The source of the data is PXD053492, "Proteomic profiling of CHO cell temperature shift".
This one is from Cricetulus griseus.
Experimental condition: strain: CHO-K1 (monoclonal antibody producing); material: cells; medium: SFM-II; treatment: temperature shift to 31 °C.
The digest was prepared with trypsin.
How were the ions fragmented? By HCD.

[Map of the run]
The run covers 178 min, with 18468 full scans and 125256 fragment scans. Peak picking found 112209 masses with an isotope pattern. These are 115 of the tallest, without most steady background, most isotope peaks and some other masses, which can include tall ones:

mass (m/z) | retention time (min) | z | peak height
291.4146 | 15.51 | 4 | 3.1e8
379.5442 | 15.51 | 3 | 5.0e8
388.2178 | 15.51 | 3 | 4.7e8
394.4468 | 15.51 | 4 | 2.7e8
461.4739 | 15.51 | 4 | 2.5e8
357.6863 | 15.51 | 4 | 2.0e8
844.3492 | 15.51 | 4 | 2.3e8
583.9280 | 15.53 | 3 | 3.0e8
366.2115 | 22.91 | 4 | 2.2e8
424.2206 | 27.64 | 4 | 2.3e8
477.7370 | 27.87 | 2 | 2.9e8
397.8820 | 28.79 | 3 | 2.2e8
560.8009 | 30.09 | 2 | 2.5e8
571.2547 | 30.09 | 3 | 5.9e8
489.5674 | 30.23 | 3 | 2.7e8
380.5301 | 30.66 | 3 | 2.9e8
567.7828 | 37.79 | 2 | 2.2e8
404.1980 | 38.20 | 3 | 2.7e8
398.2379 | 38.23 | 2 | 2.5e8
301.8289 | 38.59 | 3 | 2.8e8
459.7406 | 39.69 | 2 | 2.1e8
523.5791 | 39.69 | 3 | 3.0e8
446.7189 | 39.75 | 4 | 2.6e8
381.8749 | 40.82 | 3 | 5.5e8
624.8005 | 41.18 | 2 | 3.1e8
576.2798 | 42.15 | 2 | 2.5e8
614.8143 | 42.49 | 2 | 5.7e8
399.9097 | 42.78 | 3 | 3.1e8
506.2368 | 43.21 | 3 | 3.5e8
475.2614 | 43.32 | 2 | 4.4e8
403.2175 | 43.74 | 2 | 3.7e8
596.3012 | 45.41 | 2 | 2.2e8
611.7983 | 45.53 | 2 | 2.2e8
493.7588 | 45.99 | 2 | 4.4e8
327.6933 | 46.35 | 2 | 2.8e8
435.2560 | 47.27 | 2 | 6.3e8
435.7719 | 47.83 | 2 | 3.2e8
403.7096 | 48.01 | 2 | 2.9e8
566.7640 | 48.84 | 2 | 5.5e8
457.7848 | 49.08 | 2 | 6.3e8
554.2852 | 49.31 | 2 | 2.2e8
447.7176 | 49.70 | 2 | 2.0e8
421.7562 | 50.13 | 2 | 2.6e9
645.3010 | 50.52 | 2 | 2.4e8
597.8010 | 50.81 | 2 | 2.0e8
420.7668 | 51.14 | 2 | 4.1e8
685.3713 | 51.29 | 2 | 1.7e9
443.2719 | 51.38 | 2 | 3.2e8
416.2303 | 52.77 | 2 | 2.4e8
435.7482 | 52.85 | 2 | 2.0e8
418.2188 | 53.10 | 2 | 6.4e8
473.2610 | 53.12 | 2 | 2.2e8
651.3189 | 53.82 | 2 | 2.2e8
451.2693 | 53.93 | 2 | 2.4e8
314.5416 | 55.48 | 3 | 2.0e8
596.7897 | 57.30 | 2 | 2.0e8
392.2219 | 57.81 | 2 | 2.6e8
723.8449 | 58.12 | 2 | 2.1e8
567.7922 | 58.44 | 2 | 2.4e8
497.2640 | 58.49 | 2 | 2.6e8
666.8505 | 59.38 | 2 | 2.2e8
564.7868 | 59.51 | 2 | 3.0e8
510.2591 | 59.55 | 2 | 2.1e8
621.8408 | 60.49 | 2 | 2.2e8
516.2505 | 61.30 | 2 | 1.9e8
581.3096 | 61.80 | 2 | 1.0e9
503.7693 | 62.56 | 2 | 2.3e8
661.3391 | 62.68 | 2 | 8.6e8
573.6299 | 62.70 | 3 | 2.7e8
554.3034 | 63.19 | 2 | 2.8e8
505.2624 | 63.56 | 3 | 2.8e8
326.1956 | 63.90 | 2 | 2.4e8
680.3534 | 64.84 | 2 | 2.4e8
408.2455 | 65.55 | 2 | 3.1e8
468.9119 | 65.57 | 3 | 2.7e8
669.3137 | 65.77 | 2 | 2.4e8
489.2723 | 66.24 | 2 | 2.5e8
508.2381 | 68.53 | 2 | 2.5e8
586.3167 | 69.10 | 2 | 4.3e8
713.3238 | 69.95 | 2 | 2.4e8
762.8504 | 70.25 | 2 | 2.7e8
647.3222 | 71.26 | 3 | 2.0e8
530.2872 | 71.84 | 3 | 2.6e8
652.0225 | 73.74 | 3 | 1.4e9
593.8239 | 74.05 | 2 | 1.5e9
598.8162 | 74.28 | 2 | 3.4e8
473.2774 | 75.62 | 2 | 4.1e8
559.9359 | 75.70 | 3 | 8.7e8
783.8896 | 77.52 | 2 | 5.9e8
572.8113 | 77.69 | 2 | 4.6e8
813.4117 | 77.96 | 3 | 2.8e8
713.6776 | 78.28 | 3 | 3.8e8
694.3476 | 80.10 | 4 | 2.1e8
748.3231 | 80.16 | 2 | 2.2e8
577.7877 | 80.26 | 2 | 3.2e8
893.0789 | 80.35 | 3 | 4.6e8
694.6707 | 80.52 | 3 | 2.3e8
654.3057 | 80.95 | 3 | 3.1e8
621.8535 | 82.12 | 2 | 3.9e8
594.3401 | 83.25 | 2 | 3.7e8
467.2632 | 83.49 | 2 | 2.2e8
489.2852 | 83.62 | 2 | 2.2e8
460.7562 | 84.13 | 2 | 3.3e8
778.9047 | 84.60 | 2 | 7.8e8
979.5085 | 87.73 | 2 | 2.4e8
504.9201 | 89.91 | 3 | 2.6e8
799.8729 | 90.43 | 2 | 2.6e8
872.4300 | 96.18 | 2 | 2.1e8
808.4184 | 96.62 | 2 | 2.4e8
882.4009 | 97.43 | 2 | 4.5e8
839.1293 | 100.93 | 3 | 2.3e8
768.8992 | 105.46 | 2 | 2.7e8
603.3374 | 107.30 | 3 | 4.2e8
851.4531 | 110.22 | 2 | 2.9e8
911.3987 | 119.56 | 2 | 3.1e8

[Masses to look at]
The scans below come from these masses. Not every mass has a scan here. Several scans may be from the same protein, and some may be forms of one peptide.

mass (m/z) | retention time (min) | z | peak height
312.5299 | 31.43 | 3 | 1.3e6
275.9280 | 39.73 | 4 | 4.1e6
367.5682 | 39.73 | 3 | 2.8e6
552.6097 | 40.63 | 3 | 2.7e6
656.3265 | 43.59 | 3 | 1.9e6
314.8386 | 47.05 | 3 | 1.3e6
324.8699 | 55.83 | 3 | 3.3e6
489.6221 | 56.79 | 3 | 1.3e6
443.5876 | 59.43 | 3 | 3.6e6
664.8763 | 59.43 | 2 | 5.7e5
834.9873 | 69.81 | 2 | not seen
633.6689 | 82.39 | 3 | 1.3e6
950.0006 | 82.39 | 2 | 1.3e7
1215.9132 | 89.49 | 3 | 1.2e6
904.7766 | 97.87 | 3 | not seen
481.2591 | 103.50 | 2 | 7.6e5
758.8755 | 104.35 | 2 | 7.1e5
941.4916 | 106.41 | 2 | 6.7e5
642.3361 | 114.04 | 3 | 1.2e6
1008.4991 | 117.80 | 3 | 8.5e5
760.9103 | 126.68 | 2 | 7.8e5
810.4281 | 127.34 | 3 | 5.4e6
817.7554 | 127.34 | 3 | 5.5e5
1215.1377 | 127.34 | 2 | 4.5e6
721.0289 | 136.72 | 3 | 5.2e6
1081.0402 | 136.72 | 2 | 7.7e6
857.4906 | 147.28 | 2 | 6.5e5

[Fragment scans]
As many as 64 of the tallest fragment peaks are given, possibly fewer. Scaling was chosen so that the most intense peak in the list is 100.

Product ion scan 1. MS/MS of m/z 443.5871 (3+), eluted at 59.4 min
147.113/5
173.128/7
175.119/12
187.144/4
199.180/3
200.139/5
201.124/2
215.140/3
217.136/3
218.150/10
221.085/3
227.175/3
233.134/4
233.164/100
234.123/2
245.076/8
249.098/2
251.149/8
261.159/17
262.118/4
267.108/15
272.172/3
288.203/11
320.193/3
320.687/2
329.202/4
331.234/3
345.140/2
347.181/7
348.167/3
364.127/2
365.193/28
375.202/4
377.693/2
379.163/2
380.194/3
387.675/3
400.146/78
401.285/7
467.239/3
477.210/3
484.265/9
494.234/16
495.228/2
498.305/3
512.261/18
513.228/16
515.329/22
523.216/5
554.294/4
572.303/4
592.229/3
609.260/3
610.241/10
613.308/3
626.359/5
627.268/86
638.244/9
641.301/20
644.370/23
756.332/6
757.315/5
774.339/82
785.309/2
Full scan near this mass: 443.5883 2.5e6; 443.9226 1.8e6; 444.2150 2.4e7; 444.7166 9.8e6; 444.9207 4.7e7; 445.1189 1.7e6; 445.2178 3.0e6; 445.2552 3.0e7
Potential peptides:
1. VKEQSLENLIR, 0.90
From: diphthine methyl ester synthase (LOC100755934, A0A9J7J6E4)
Fragment matches:
175.119 y_1+
288.203 y_2+
401.285 y_3+
515.329 y_4+
644.370 y_5+
572.303 b_5+
498.305 y_4-NH3+
626.359 y_5-H2O+
554.294 b_5-H2O+

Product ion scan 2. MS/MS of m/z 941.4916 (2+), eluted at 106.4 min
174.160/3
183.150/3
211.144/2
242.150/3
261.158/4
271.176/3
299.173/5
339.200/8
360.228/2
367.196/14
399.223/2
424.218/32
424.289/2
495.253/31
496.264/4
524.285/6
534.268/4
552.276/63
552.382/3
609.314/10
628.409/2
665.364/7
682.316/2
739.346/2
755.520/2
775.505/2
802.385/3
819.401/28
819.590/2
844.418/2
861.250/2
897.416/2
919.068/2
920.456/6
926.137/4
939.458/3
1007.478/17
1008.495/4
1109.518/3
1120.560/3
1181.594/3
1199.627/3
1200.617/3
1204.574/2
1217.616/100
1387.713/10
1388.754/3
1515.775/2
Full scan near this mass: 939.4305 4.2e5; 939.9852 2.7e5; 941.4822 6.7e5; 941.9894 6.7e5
Potential peptides:
1. (-17.03)-QAALGAGLPISTPC(+57.02)TTVNK, 0.99
From: Acetyl-CoA acetyltransferase, mitochondrial (Acat1, G3I0C8)
Fragment matches:
261.158 y_2+
360.228 y_3+
819.401 y_7+
920.456 y_8+
1007.478 y_9+
1120.560 y_10+
1217.616 y_11+
609.314 y_11++
1387.713 y_13+
1515.775 y_15+
367.196 b_4+
424.218 b_5+
495.253 b_6+
552.276 b_7+
665.364 b_8+
802.385 y_7-NH3+
1199.627 y_11-H2O+
534.268 b_7-H2O+
339.200 a_4+
524.285 a_7+
183.150 internal LP-CO
211.144 internal LP
242.150 internal ALG
299.173 internal LGAG
399.223 internal PIST

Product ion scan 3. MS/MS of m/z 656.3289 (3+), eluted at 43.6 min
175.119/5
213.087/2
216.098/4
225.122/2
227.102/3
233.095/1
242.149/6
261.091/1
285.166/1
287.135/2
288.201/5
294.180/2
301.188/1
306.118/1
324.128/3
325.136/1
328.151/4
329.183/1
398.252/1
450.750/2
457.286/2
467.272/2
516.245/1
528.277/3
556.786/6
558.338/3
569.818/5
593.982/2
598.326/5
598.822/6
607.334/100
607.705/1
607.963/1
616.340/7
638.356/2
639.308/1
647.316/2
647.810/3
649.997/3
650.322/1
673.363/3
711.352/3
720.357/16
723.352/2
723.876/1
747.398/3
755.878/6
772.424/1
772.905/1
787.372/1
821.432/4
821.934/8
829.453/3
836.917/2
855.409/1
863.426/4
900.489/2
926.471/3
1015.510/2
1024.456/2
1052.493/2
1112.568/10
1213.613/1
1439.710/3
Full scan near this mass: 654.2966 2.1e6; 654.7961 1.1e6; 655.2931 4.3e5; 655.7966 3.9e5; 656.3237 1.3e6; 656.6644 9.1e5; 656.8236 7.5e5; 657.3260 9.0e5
Potential peptides:
1. LQSQAPETPDAGVDTPGKR, 0.99
From: Zinc finger CCCH-type with G patch domain-containing protein (Zgpat, A0A8C2QFX0)
Fragment matches:
175.119 y_1+
457.286 y_4+
558.338 y_5+
673.363 y_6+
772.424 y_7+
829.453 y_8+
900.489 y_9+
450.750 y_9++
1015.510 y_10+
1112.568 y_11+
556.786 y_11++
1213.613 y_12+
1439.710 y_14+
720.357 y_14++
755.878 y_15++
863.426 y_17++
242.149 b_2+
329.183 b_3+
528.277 b_5+
855.409 b_8+
711.352 y_14-H2O++
225.122 b_2-NH3+
301.188 a_3+
650.322 parent-H2O+++
287.135 internal SQA
328.151 internal PET

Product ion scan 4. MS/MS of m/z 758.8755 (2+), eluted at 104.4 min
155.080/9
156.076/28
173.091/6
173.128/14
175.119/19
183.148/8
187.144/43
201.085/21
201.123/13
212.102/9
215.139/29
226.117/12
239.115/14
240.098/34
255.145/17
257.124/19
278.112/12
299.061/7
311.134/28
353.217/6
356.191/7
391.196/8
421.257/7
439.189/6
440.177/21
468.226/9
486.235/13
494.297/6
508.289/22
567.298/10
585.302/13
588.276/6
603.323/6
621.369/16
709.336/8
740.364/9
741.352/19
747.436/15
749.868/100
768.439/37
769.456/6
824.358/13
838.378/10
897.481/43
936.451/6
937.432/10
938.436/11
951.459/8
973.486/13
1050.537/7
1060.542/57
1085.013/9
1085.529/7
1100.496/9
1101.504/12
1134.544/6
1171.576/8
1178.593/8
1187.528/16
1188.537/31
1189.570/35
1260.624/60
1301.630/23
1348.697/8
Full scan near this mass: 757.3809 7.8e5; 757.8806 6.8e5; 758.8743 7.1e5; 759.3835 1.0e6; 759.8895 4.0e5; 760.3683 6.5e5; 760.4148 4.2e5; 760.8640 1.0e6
Potential peptides:
1. QQAEYEFLSFVR, 0.99
From: Oligoribonuclease, mitochondrial (Rexo2, G3I230)
Fragment matches:
175.119 y_1+
421.257 y_3+
508.289 y_4+
621.369 y_5+
768.439 y_6+
897.481 y_7+
1060.542 y_8+
1260.624 y_10+
257.124 b_2+
1171.576 y_9-H2O+
239.115 b_2-H2O+
240.098 b_2-NH3+
311.134 b_3-NH3+
439.189 b_4-H2O+
440.177 b_4-NH3+
749.868 parent-H2O++
173.091 internal AE-CO
173.128 internal LS-CO
201.085 internal AE
201.123 internal LS

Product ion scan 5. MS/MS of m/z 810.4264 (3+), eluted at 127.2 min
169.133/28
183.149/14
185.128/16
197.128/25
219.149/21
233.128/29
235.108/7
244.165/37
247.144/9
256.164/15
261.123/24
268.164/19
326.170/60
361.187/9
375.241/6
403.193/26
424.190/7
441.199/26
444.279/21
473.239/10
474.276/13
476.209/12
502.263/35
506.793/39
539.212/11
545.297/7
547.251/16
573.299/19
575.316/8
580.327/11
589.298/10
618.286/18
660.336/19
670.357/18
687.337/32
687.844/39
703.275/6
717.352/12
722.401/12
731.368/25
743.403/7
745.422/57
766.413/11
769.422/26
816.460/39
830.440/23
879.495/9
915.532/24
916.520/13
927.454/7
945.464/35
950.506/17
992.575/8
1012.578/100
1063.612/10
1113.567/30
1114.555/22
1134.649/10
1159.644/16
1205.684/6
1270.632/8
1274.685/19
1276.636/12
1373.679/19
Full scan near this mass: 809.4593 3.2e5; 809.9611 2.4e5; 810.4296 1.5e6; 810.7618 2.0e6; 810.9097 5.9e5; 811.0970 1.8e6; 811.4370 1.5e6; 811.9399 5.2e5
Potential peptides:
1. IAAFADAAVDPIDFPVAPAYAVPK, 0.99
From: Acetyl-CoA acetyltransferase, mitochondrial (Acat1, G3I0C8)
Fragment matches:
244.165 y_2+
745.422 y_7+
816.460 y_8+
915.532 y_9+
1012.578 y_10+
506.793 y_10++
1159.644 y_11+
580.327 y_11++
1274.685 y_12+
185.128 b_2+
256.164 b_3+
474.276 b_5+
589.298 b_6+
660.336 b_7+
731.368 b_8+
830.440 b_9+
945.464 b_10+
1270.632 b_13+
1114.555 y_22-NH3++
927.454 b_10-H2O+
169.133 internal PV-CO
197.128 internal PV
235.108 internal AY
268.164 internal PVA
326.170 internal DPI
361.187 internal AAFA
441.199 internal DPID
473.239 internal PIDF
502.263 internal PAYAV

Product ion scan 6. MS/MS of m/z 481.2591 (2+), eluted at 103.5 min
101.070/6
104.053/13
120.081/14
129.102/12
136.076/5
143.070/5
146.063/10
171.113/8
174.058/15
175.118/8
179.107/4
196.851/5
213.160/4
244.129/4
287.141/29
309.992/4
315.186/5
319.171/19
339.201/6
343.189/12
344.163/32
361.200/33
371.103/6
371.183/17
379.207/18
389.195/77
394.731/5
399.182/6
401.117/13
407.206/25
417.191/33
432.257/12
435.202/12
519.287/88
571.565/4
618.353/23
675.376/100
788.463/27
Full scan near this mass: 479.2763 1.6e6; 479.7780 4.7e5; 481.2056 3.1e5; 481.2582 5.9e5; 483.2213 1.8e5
Potential peptides:
1. (+42.01)-MLGVSLGSR, 0.99
From: Oligoribonuclease, mitochondrial (Rexo2, G3I230)
Fragment matches:
175.118 y_1+
319.171 y_3+
432.257 y_4+
519.287 y_5+
618.353 y_6+
675.376 y_7+
788.463 y_8+
394.731 y_8++
174.058 b_1+
287.141 b_2+
344.163 b_3+
146.063 a_1+
171.113 internal LG
244.129 internal GVS
104.053 M immonium

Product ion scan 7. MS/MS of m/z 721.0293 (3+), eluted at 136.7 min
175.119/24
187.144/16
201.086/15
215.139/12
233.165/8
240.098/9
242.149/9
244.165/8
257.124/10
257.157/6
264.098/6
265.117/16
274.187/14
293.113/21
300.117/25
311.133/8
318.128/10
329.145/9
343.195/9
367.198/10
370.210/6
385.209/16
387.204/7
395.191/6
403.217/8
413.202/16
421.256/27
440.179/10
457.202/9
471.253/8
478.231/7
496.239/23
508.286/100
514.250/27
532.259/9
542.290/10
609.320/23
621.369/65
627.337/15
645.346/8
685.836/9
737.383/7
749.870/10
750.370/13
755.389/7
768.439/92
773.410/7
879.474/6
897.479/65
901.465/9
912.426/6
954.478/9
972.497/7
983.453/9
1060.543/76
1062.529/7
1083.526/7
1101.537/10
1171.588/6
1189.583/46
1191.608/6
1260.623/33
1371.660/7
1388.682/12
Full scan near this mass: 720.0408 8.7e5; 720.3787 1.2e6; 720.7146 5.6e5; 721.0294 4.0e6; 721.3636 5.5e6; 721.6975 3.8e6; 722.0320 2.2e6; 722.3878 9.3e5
Against scan 4, this peptide measures about 644.33 Da heavier. The peaks in common include scan 4's y_1+, y_3+, y_4+, y_5+, y_6+, y_7+, y_8+ and y_10+. Shifted by that mass: that scan's b_2+ to 901.465 (b_8+ here).
Potential peptides:
1. ESTITLQQAEYEFLSFVR, 0.99
From: Oligoribonuclease, mitochondrial (Rexo2, G3I230)
Fragment matches:
175.119 y_1+
274.187 y_2+
421.256 y_3+
508.286 y_4+
621.369 y_5+
768.439 y_6+
897.479 y_7+
1060.543 y_8+
1189.583 y_9+
1260.623 y_10+
1388.682 y_11+
318.128 b_3+
532.259 b_5+
645.346 b_6+
773.410 b_7+
901.465 b_8+
972.497 b_9+
1101.537 b_10+
257.157 y_2-NH3+
879.474 y_7-H2O+
1371.660 y_11-NH3+
685.836 y_11-H2O++
749.870 y_12-H2O++
300.117 b_3-H2O+
413.202 b_4-H2O+
514.250 b_5-H2O+
627.337 b_6-H2O+
755.389 b_7-H2O+
954.478 b_9-H2O+
1083.526 b_10-H2O+
187.144 internal TI-CO
201.086 internal AE
215.139 internal TI
242.149 internal LQ
257.124 internal QQ
265.117 internal EY-CO
293.113 internal EY
311.133 internal QAE-H2O
329.145 internal QAE
343.195 internal TLQ
370.210 internal LQQ
403.217 internal STIT
440.179 internal YEF
457.202 internal QQAE
471.253 internal TLQQ
750.370 y_12-H2O++ isotope

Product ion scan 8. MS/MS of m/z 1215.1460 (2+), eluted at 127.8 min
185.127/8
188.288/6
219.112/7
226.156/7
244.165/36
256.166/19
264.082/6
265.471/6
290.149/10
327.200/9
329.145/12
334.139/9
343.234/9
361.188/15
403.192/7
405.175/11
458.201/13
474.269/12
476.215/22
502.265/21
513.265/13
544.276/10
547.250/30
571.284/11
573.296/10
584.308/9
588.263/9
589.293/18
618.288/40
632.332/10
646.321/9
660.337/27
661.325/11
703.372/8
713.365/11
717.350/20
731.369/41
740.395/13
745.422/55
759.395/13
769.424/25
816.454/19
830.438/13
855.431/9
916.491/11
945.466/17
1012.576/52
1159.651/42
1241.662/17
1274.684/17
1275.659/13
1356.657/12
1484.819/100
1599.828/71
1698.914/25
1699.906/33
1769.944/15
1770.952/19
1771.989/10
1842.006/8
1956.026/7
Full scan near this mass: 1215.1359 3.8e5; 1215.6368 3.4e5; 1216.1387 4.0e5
Same neutral mass as scan 5, at another charge. The peaks in common include that scan's b_9+, b_10+, y_2+, y_7+, y_8+, y_10+, y_11+ and y_12+.
Potential peptides:
1. IAAFADAAVDPIDFPVAPAYAVPK, 0.90
From: Acetyl-CoA acetyltransferase, mitochondrial (Acat1, G3I0C8)
Fragment matches:
244.165 y_2+
343.234 y_3+
745.422 y_7+
816.454 y_8+
1012.576 y_10+
1159.651 y_11+
1274.684 y_12+
1484.819 y_14+
1599.828 y_15+
1698.914 y_16+
1769.944 y_17+
1956.026 y_19+
185.127 b_2+
256.166 b_3+
474.269 b_5+
589.293 b_6+
660.337 b_7+
731.369 b_8+
830.438 b_9+
945.466 b_10+
226.156 y_2-H2O+
571.284 b_6-H2O+
713.365 b_8-H2O+
703.372 a_8+
219.112 internal AF
290.149 internal AAF
329.145 internal ADAA
334.139 internal FAD
361.188 internal AAFA
405.175 internal AFAD
502.265 internal PAYAV
1699.906 y_16+ isotope
1770.952 y_17+ isotope

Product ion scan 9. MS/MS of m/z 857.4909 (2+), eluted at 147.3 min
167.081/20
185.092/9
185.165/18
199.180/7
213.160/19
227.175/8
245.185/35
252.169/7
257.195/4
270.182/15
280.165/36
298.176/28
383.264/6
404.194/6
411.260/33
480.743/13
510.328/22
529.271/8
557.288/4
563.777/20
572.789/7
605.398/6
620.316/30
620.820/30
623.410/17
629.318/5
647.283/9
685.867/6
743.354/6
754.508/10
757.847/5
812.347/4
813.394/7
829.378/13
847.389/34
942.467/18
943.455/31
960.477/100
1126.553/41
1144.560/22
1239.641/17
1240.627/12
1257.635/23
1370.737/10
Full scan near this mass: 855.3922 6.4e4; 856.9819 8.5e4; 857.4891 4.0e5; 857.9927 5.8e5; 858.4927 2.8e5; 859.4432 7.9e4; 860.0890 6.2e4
Potential peptides:
1. FGAQNESLLPSILVLL, 0.99
From: Coatomer subunit gamma (A0A8C2MVK5)
Fragment matches:
245.185 y_2+
754.508 y_7+
404.194 b_4+
647.283 b_6+
847.389 b_8+
960.477 b_9+
1144.560 b_11+
1257.635 b_12+
1370.737 b_13+
227.175 y_2-H2O+
829.378 b_8-H2O+
942.467 b_9-H2O+
943.455 b_9-NH3+
1126.553 b_11-H2O+
1239.641 b_12-H2O+
1240.627 b_12-NH3+
167.081 internal PS-H2O
185.092 internal PS
185.165 internal LV-CO
213.160 internal LV
280.165 internal LPS-H2O
298.176 internal LPS
411.260 internal SLLP
510.328 internal PSILV
623.410 internal PSILVL

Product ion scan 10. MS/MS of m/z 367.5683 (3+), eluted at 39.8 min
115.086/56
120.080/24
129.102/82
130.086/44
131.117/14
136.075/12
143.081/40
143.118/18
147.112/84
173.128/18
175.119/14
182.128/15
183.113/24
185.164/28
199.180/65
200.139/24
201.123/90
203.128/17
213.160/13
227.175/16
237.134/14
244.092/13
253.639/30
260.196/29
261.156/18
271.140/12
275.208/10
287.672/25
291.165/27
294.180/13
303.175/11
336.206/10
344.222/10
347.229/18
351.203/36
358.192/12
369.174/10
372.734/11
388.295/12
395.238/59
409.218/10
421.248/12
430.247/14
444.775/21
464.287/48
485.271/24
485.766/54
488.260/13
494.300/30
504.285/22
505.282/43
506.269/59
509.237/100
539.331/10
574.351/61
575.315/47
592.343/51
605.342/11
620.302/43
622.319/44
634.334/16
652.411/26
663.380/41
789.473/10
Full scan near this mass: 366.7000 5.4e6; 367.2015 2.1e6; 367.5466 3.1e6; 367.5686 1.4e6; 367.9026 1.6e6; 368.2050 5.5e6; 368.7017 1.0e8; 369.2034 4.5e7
Potential peptides:
1. IVVHLAHALK, 0.99
From: Acetyl-CoA acetyltransferase, mitochondrial (Acat1, G3I0C8)
Fragment matches:
147.112 y_1+
260.196 y_2+
539.331 y_5+
652.411 y_6+
789.473 y_7+
395.238 y_7++
444.775 y_8++
494.300 y_9++
213.160 b_2+
421.248 b_8++
129.102 y_1-H2O+
130.086 y_1-NH3+
185.164 a_2+

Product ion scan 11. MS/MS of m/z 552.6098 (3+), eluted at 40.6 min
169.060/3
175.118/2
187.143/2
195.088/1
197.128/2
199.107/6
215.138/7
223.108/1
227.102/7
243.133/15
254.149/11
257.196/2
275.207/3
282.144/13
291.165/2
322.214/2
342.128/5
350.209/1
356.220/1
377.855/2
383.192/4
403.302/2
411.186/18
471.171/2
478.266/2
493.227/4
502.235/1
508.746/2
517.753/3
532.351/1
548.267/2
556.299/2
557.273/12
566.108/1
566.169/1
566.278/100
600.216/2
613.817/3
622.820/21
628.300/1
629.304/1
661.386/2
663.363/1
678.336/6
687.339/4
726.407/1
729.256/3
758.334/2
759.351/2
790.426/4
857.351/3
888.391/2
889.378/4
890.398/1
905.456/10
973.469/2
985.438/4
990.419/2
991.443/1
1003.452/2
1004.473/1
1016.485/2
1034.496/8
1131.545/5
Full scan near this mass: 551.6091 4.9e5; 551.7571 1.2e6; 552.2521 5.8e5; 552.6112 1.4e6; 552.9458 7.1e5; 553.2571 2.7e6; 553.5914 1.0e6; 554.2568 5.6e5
Potential peptides: unidentified

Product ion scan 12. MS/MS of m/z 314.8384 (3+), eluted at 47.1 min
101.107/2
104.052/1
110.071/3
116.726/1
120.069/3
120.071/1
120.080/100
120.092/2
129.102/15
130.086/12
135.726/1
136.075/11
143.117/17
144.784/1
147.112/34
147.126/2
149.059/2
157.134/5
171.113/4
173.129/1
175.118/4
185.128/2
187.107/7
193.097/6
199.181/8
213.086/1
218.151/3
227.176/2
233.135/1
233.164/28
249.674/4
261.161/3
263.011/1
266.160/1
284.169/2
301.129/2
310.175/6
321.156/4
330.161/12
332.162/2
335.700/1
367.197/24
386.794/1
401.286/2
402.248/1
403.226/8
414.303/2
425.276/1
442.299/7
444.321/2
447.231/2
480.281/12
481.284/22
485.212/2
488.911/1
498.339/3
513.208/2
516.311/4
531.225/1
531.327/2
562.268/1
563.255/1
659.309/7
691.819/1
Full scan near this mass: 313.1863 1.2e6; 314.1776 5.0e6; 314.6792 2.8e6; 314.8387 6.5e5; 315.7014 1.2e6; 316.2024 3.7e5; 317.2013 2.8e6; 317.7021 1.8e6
Potential peptides:
1. LGLPDYHK, 0.99
From: Bromodomain-containing protein 2 (H671_1g3222, A0A061INS9)
Fragment matches:
147.112 y_1+
284.169 y_2+
447.231 y_3+
562.268 y_4+
659.309 y_5+
330.161 y_5++
171.113 b_2+
129.102 y_1-H2O+
130.086 y_1-NH3+
266.160 y_2-H2O+
321.156 y_5-H2O++
143.117 a_2+
513.208 internal PDYH
101.107 K immonium
110.071 H immonium
136.075 Y immonium

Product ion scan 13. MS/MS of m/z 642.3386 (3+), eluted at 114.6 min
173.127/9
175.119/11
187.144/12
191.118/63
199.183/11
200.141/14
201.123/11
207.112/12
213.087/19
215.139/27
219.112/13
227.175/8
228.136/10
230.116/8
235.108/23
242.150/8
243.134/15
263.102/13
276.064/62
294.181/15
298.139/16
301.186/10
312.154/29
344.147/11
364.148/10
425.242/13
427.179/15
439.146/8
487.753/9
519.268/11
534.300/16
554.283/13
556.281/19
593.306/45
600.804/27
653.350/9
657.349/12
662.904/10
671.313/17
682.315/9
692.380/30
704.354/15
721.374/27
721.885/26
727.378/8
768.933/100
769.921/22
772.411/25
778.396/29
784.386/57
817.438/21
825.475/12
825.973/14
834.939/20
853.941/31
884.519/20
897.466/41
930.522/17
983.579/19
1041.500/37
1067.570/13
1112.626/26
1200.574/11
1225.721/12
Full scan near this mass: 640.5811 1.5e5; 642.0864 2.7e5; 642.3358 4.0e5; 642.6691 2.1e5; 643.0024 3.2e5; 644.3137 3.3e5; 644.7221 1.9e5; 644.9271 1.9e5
Potential peptides:
1. DC(+57.02)IPDVLEVINKVEGPK, 0.99
From: Oncostatin-M-specific receptor subunit beta (Osmr, A0A9J7JFG1)
Fragment matches:
301.186 y_3+
884.519 y_8+
983.579 y_9+
1112.626 y_10+
1225.721 y_11+
662.904 y_12++
768.933 y_14++
825.475 y_15++
276.064 b_2+
1041.500 b_9+
312.154 internal PDV
425.242 internal IPDV
554.283 internal PDVLE
653.350 internal PDVLEV
825.973 y_15++ isotope

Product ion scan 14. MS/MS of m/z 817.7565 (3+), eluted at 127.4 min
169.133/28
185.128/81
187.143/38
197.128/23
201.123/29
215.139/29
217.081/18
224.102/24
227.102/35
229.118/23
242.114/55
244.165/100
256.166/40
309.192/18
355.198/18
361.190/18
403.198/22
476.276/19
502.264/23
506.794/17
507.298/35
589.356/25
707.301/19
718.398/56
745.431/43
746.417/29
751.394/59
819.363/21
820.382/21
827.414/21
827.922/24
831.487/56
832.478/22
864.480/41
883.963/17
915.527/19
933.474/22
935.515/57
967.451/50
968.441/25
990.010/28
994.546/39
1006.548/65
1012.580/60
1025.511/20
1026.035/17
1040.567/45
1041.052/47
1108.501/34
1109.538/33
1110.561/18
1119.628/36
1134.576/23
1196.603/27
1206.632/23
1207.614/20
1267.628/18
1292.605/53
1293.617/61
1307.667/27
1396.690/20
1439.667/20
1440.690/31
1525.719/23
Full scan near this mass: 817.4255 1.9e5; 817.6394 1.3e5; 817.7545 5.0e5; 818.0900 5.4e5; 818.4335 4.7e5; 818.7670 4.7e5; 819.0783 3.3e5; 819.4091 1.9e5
Potential peptides:
1. IAAFADAAVDPIDFPVAPAYAVPK plus a sodium ion in place of a proton (+21.982 Da), site not determined, 0.40
From: Acetyl-CoA acetyltransferase, mitochondrial (Acat1, G3I0C8), if the peptide is right
Fragment matches:
244.165 y_2+
745.431 y_7+
915.527 y_9+
1012.580 y_10+
506.794 y_10++
185.128 b_2+
256.166 b_3+
967.451 b_10+
1292.605 b_13+
1439.667 b_14+
403.198 internal APAY
502.264 internal PAYAV
1293.617 b_13+ isotope

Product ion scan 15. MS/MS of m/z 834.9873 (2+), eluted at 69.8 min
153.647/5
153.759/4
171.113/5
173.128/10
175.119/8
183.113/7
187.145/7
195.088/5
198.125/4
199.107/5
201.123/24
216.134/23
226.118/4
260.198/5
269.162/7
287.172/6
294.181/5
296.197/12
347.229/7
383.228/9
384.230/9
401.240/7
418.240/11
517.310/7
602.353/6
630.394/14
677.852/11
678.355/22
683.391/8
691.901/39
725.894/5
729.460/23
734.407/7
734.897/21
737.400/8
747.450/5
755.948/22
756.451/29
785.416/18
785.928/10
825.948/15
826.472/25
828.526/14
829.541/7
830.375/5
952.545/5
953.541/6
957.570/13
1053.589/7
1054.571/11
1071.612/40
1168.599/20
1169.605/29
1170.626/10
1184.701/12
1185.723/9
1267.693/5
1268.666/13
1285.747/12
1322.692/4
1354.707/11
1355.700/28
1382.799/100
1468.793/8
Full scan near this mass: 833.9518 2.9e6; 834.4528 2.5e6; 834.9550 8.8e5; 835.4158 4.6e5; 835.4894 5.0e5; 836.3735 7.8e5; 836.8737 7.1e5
Potential peptides:
1. ASKPTLNEVVIVSGVR, 0.99
From: Acetyl-CoA acetyltransferase, mitochondrial (Acat1, G3I0C8)
Fragment matches:
175.119 y_1+
418.240 y_4+
517.310 y_5+
630.394 y_6+
729.460 y_7+
828.526 y_8+
957.570 y_9+
1071.612 y_10+
1184.701 y_11+
1285.747 y_12+
1382.799 y_13+
691.901 y_13++
755.948 y_14++
287.172 b_3+
384.230 b_4+
1053.589 y_10-H2O+
683.391 y_13-NH3++
269.162 b_3-H2O+
826.472 parent-NH3++
171.113 internal PT-CO
198.125 internal SK-H2O
199.107 internal PT
216.134 internal SK
756.451 y_14++ isotope

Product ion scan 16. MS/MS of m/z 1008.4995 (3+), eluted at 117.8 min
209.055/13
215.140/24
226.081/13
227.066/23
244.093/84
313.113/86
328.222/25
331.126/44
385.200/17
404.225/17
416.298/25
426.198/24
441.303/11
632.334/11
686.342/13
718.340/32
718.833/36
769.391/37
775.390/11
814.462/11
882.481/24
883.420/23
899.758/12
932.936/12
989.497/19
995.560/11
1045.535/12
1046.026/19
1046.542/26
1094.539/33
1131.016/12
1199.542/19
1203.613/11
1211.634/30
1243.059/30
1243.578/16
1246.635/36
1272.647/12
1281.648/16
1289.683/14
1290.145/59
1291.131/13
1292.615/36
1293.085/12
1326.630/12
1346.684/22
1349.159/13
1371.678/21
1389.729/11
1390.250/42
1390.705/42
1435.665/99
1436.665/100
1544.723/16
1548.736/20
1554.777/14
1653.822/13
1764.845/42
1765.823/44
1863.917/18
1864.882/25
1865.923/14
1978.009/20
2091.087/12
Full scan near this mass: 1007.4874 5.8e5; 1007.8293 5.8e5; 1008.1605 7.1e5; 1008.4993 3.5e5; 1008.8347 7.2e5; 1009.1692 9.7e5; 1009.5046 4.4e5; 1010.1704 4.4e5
Potential peptides:
1. TDFVLDFPKPVMPNMVFIGGINC(+57.02)QQR, 0.45
From: glucuronosyltransferase (LOC113833621, A0A9J7K1I7), if the peptide is right
Fragment matches:
1045.535 y_9+
1764.845 y_15+
1863.917 y_16+
1390.705 b_12+
1046.542 b_18++
1272.647 y_22-NH3++
Further peaks fit a co-eluting peptide: TLLIVSHDQGFLDDVC(+57.02)TDIIHLDTQR (3+), giving b_2+ 215.140, b_3+ 328.222, y_3+ 404.225, y_7+ 882.481, y_11+ 1371.678

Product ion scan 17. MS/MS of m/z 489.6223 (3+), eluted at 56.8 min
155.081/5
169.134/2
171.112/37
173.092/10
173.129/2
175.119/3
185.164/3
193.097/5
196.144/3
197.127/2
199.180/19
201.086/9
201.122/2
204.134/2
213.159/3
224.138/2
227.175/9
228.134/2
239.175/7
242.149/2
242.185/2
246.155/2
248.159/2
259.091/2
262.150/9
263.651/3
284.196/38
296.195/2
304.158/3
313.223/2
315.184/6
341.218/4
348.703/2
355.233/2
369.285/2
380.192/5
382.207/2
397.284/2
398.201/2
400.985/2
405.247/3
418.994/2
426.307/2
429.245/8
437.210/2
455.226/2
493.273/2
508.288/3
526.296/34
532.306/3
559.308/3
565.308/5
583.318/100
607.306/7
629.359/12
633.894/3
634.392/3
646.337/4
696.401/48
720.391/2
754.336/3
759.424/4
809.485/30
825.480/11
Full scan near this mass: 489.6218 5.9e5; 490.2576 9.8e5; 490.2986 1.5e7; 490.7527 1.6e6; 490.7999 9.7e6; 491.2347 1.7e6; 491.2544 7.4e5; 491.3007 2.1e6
Potential peptides:
1. AELSLKPVPGAGVTK, 0.90
From: Zinc finger CCCH domain-containing protein 7A isoform X1 (Zc3h7a, A0A9J7GAP7)
Fragment matches:
248.159 y_2+
532.306 y_6+
629.359 y_7+
315.184 y_7++
825.480 y_9+
633.894 y_13++
201.086 b_2+
173.092 a_2+
634.392 y_13++ isotope

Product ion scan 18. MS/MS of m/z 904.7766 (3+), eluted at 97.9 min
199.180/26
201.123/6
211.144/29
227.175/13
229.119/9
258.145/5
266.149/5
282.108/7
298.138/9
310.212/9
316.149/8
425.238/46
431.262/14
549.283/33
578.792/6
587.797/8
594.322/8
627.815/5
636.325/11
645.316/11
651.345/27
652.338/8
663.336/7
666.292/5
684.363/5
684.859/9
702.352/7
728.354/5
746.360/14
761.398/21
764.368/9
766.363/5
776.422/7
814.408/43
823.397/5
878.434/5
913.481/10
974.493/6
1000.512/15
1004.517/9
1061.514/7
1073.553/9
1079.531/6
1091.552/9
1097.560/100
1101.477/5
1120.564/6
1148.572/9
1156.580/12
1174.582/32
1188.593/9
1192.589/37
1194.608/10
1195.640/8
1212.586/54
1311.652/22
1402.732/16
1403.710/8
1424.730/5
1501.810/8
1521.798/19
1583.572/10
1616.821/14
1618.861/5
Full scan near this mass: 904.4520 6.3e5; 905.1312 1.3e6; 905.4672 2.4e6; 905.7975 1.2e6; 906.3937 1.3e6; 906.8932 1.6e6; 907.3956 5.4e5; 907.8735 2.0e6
Potential peptides:
1. VAMKHPSAVTACNLDLENLITDSNR, 0.60
2. MIDMLAANSETPLIFWLDMVVM(+15.99)R, 0.05
From: Coatomer subunit gamma (A0A8C2MVK5), if the peptide is right
Fragment matches, taking the likeliest candidate:
1061.514 y_9+
1174.582 y_10+
587.797 y_10++
645.316 y_11++
1402.732 y_12+
1004.517 b_19++
1212.586 b_23++
1156.580 y_10-H2O+
578.792 y_10-H2O++
636.325 y_11-H2O++
549.283 b_5-H2O+

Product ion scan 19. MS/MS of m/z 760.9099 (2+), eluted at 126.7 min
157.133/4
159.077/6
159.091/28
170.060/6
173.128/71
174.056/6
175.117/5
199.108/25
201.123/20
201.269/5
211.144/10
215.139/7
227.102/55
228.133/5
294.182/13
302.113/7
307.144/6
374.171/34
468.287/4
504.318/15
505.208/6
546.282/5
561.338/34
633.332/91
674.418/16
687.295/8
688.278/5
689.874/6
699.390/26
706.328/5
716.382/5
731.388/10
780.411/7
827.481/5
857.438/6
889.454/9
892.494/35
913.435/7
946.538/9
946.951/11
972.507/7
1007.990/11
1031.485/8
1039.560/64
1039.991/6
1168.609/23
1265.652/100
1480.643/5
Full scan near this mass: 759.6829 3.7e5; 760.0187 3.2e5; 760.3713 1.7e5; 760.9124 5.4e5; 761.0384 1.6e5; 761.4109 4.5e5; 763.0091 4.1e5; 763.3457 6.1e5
Potential peptides:
1. AAIPEFMSLGPLFK, 0.99
From: Coatomer subunit gamma (A0A8C2MVK5)
Fragment matches:
294.182 y_2+
504.318 y_4+
561.338 y_5+
674.418 y_6+
892.494 y_8+
1039.560 y_9+
1168.609 y_10+
1265.652 y_11+
633.332 y_11++
689.874 y_12++
716.382 y_13-H2O++
173.128 internal SL-CO
199.108 internal PE-CO
201.123 internal SL
211.144 internal IP
227.102 internal PE
374.171 internal PEF
505.208 internal PEFM

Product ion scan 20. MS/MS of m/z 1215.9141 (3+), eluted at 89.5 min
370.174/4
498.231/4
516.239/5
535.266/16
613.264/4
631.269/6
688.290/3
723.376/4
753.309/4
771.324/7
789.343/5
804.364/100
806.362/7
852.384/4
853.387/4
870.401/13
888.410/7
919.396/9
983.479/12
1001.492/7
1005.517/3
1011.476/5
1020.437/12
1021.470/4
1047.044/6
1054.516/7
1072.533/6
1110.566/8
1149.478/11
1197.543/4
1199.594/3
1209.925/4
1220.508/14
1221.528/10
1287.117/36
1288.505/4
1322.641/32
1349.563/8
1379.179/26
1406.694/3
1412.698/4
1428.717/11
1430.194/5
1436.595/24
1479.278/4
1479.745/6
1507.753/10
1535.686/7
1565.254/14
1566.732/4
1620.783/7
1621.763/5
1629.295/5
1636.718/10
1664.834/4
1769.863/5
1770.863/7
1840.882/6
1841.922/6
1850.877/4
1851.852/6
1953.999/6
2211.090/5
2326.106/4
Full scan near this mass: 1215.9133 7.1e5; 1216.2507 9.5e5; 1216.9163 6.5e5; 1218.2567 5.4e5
Potential peptides:
1. ATGSAQDGTVIAPSRPLGDTLTVSEAETDPGDSLC(+57.02)R at M+1, 0.99
From: Rho guanine nucleotide exchange factor 12 (H671_4g13247, A0A061I7K2)
Fragment matches:
535.266 y_4+
804.364 y_7+
919.396 y_8+
1020.437 y_9+
1149.478 y_10+
1220.508 y_11+
1349.563 y_12+
1436.595 y_13+
1535.686 y_14+
1636.718 y_15+
1850.877 y_17+
1287.117 y_24++
1322.641 y_25++
1379.179 y_26++
1428.717 y_27++
1507.753 y_29++
1565.254 y_30++
1629.295 y_31++
1664.834 y_32++
516.239 b_6+
631.269 b_7+
688.290 b_8+
789.343 b_9+
888.410 b_10+
1001.492 b_11+
1072.533 b_12+
1412.698 b_15+
1620.783 y_31-NH3++
370.174 b_5-H2O+
498.231 b_6-H2O+
613.264 b_7-H2O+
771.324 b_9-H2O+
870.401 b_10-H2O+
983.479 b_11-H2O+
1054.516 b_12-H2O+
1047.044 b_22-NH3++
1209.925 parent-NH3+++

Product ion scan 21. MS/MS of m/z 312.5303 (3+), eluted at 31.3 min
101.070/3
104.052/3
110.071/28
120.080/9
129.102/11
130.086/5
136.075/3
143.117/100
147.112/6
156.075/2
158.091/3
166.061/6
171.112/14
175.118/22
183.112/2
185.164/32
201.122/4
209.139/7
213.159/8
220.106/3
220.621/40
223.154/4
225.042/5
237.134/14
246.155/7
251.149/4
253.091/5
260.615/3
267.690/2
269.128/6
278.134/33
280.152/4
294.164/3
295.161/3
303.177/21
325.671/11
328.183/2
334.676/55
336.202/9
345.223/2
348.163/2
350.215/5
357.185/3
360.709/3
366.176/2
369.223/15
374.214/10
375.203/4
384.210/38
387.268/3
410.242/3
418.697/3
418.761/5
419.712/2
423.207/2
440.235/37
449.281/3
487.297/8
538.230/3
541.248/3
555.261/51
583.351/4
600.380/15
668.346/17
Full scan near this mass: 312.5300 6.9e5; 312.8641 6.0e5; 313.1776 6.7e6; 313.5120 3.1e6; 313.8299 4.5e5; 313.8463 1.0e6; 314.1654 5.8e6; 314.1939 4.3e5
Potential peptides:
1. VVHIIQAR, 0.99
From: Bromodomain-containing protein 2 (H671_1g3222, A0A061INS9)
Fragment matches:
175.118 y_1+
246.155 y_2+
374.214 y_3+
487.297 y_4+
600.380 y_5+
369.223 y_6++
418.761 y_7++
336.202 b_3+
449.281 b_4+
158.091 y_1-NH3+
357.185 y_3-NH3+
583.351 y_5-NH3+
360.709 y_6-NH3++
410.242 y_7-NH3++
101.070 Q immonium
110.071 H immonium
Further peaks fit a co-eluting peptide: GLVLDHGAR (3+), giving b_2+ 171.112, y_3+ 303.177, y_4+ 440.235, y_5+ 555.261, y_6+ 668.346

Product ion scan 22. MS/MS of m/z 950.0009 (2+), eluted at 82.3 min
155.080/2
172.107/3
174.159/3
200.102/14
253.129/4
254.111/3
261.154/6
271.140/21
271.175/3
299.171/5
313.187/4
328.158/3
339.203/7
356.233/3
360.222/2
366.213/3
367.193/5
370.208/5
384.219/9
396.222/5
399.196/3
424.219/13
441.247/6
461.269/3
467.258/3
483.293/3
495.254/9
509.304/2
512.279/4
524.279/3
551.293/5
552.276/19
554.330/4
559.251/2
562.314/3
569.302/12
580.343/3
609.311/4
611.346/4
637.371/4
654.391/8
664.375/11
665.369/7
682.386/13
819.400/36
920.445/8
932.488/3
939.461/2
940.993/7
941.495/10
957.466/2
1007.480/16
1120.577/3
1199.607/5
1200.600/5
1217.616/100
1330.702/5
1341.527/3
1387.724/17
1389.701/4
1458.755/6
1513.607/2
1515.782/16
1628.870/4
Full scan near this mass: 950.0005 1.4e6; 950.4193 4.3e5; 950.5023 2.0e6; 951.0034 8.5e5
Relative to scan 2, the neutral mass is about 17.02 Da heavier. Shared peaks include scan 2's y_7+, y_8+, y_9+, y_10+, y_11+, y_11++, y_13+ and y_15+. Moved by the same mass: scan 2's b_4+ to 384.219, b_5+ to 441.247, b_6+ to 512.279, b_7+ to 569.302, b_8+ to 682.386.
Potential peptides:
1. QAALGAGLPISTPC(+57.02)TTVNK, 0.99
From: Acetyl-CoA acetyltransferase, mitochondrial (Acat1, G3I0C8)
Fragment matches:
261.154 y_2+
360.222 y_3+
461.269 y_4+
562.314 y_5+
819.400 y_7+
920.445 y_8+
1007.480 y_9+
1120.577 y_10+
1217.616 y_11+
609.311 y_11++
1330.702 y_12+
1387.724 y_13+
1458.755 y_14+
1515.782 y_15+
1628.870 y_16+
200.102 b_2+
271.140 b_3+
384.219 b_4+
441.247 b_5+
512.279 b_6+
569.302 b_7+
682.386 b_8+
1199.607 y_11-H2O+
1200.600 y_11-NH3+
253.129 b_3-H2O+
254.111 b_3-NH3+
366.213 b_4-H2O+
367.193 b_4-NH3+
424.219 b_5-NH3+
495.254 b_6-NH3+
551.293 b_7-H2O+
552.276 b_7-NH3+
664.375 b_8-H2O+
665.369 b_8-NH3+
172.107 a_2+
654.391 a_8+
940.993 parent-H2O++
941.495 parent-NH3++
299.171 internal LGAG
313.187 internal AALG
339.203 internal AGLP
559.251 internal PC(+57.02)TTV

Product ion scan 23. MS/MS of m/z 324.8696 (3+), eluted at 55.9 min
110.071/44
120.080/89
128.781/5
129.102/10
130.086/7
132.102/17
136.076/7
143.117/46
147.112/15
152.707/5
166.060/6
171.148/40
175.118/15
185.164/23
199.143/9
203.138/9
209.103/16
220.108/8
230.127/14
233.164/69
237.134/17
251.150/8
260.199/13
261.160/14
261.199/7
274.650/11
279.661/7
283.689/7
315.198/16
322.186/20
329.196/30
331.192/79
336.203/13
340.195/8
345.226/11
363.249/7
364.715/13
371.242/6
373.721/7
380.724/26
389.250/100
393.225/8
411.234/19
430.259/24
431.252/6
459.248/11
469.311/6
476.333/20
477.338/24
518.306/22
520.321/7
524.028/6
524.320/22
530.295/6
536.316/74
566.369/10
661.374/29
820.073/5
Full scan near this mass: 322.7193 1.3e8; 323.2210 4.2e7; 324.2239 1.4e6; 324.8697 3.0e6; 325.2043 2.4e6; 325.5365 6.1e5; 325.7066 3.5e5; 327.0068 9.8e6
Relative to scan 10, the neutral mass is about 128.10 Da lighter. Moved by the same mass, divided by the ion's charge: scan 10's y_2+ to 132.102 (y_1+ here), y_5+ to 411.234 (y_4+ here), y_6+ to 524.320 (y_5+ here), y_7+ to 661.374 (y_6+ here), y_7++ to 331.192 (y_6++ here).
Potential peptides:
1. IVVHLAHAL, 0.99
From: Acetyl-CoA acetyltransferase, mitochondrial (Acat1, G3I0C8)
Fragment matches:
132.102 y_1+
203.138 y_2+
340.195 y_3+
411.234 y_4+
524.320 y_5+
661.374 y_6+
331.192 y_6++
380.724 y_7++
430.259 y_8++
322.186 y_3-H2O+
393.225 y_4-H2O+
185.164 a_2+
336.203 internal VVH
459.248 internal HLAH
110.071 H immonium

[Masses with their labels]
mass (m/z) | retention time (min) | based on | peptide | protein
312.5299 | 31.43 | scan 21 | VVHIIQAR | Bromodomain-containing protein 2 (A0A061INS9)
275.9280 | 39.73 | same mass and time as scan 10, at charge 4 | IVVHLAHALK | Acat1
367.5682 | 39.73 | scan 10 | IVVHLAHALK | Acat1
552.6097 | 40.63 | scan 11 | unassigned | -
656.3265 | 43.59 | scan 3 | LQSQAPETPDAGVDTPGKR | Zgpat
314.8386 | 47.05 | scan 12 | LGLPDYHK | Bromodomain-containing protein 2 (A0A061INS9)
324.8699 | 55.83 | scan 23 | IVVHLAHAL | Acat1
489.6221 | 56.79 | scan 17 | AELSLKPVPGAGVTK | Zc3h7a
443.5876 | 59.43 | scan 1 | VKEQSLENLIR | diphthine methyl ester synthase (A0A9J7J6E4)
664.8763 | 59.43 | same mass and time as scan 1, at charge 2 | VKEQSLENLIR | diphthine methyl ester synthase (A0A9J7J6E4)
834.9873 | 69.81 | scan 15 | ASKPTLNEVVIVSGVR | Acat1
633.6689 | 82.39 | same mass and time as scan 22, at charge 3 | QAALGAGLPISTPC(+57.02)TTVNK | Acat1
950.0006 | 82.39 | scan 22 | QAALGAGLPISTPC(+57.02)TTVNK | Acat1
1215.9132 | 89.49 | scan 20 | ATGSAQDGTVIAPSRPLGDTLTVSEAETDPGDSLC(+57.02)R at M+1 | Rho guanine nucleotide exchange factor 12 (A0A061I7K2)
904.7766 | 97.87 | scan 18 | VAMKHPSAVTACNLDLENLITDSNR (uncertain) | Coatomer subunit gamma (A0A8C2MVK5), if the peptide is right
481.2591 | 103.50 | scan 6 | (+42.01)-MLGVSLGSR | Rexo2
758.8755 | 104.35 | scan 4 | QQAEYEFLSFVR | Rexo2
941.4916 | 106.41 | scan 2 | (-17.03)-QAALGAGLPISTPC(+57.02)TTVNK | Acat1
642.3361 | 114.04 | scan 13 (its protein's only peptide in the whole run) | DC(+57.02)IPDVLEVINKVEGPK | Osmr (rests on one peptide)
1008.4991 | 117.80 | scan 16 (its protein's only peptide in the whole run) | TDFVLDFPKPVMPNMVFIGGINC(+57.02)QQR (only a guess) | glucuronosyltransferase (A0A9J7K1I7), if the peptide is right (rests on one peptide)
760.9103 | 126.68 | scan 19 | AAIPEFMSLGPLFK | Coatomer subunit gamma (A0A8C2MVK5)
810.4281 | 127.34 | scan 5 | IAAFADAAVDPIDFPVAPAYAVPK | Acat1
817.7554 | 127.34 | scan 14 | IAAFADAAVDPIDFPVAPAYAVPK + a sodium ion in place of a proton (+21.982 Da) (site open) (only a guess) | Acat1, if the peptide is right
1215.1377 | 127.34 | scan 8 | IAAFADAAVDPIDFPVAPAYAVPK | Acat1
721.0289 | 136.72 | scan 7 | ESTITLQQAEYEFLSFVR | Rexo2
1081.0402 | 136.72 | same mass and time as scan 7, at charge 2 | ESTITLQQAEYEFLSFVR | Rexo2
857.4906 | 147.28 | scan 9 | FGAQNESLLPSILVLL | Coatomer subunit gamma (A0A8C2MVK5)

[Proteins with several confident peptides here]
- Scans 2, 5, 8, 10, 15, 22 and 23: 5 peptides of Acetyl-CoA acetyltransferase, mitochondrial (Acat1, G3I0C8). These scans cover residues 31-46, 103-121, 309-332 and 391-400 of its 424 residues. Scan 14 may belong here too.
- Scans 4, 6 and 7: 3 peptides of Oligoribonuclease, mitochondrial (Rexo2, G3I230). These scans cover residues 1-9 and 112-129 of its 237 residues.
- Scans 9 and 19: 2 peptides of Coatomer subunit gamma (A0A8C2MVK5). These scans cover residues 498-513 and 616-629 of its 864 residues. Scan 18 may belong here too.
- Scans 12 and 21: 2 peptides of Bromodomain-containing protein 2 (H671_1g3222, A0A061INS9). These scans cover residues 111-118 and 666-673 of its 802 residues.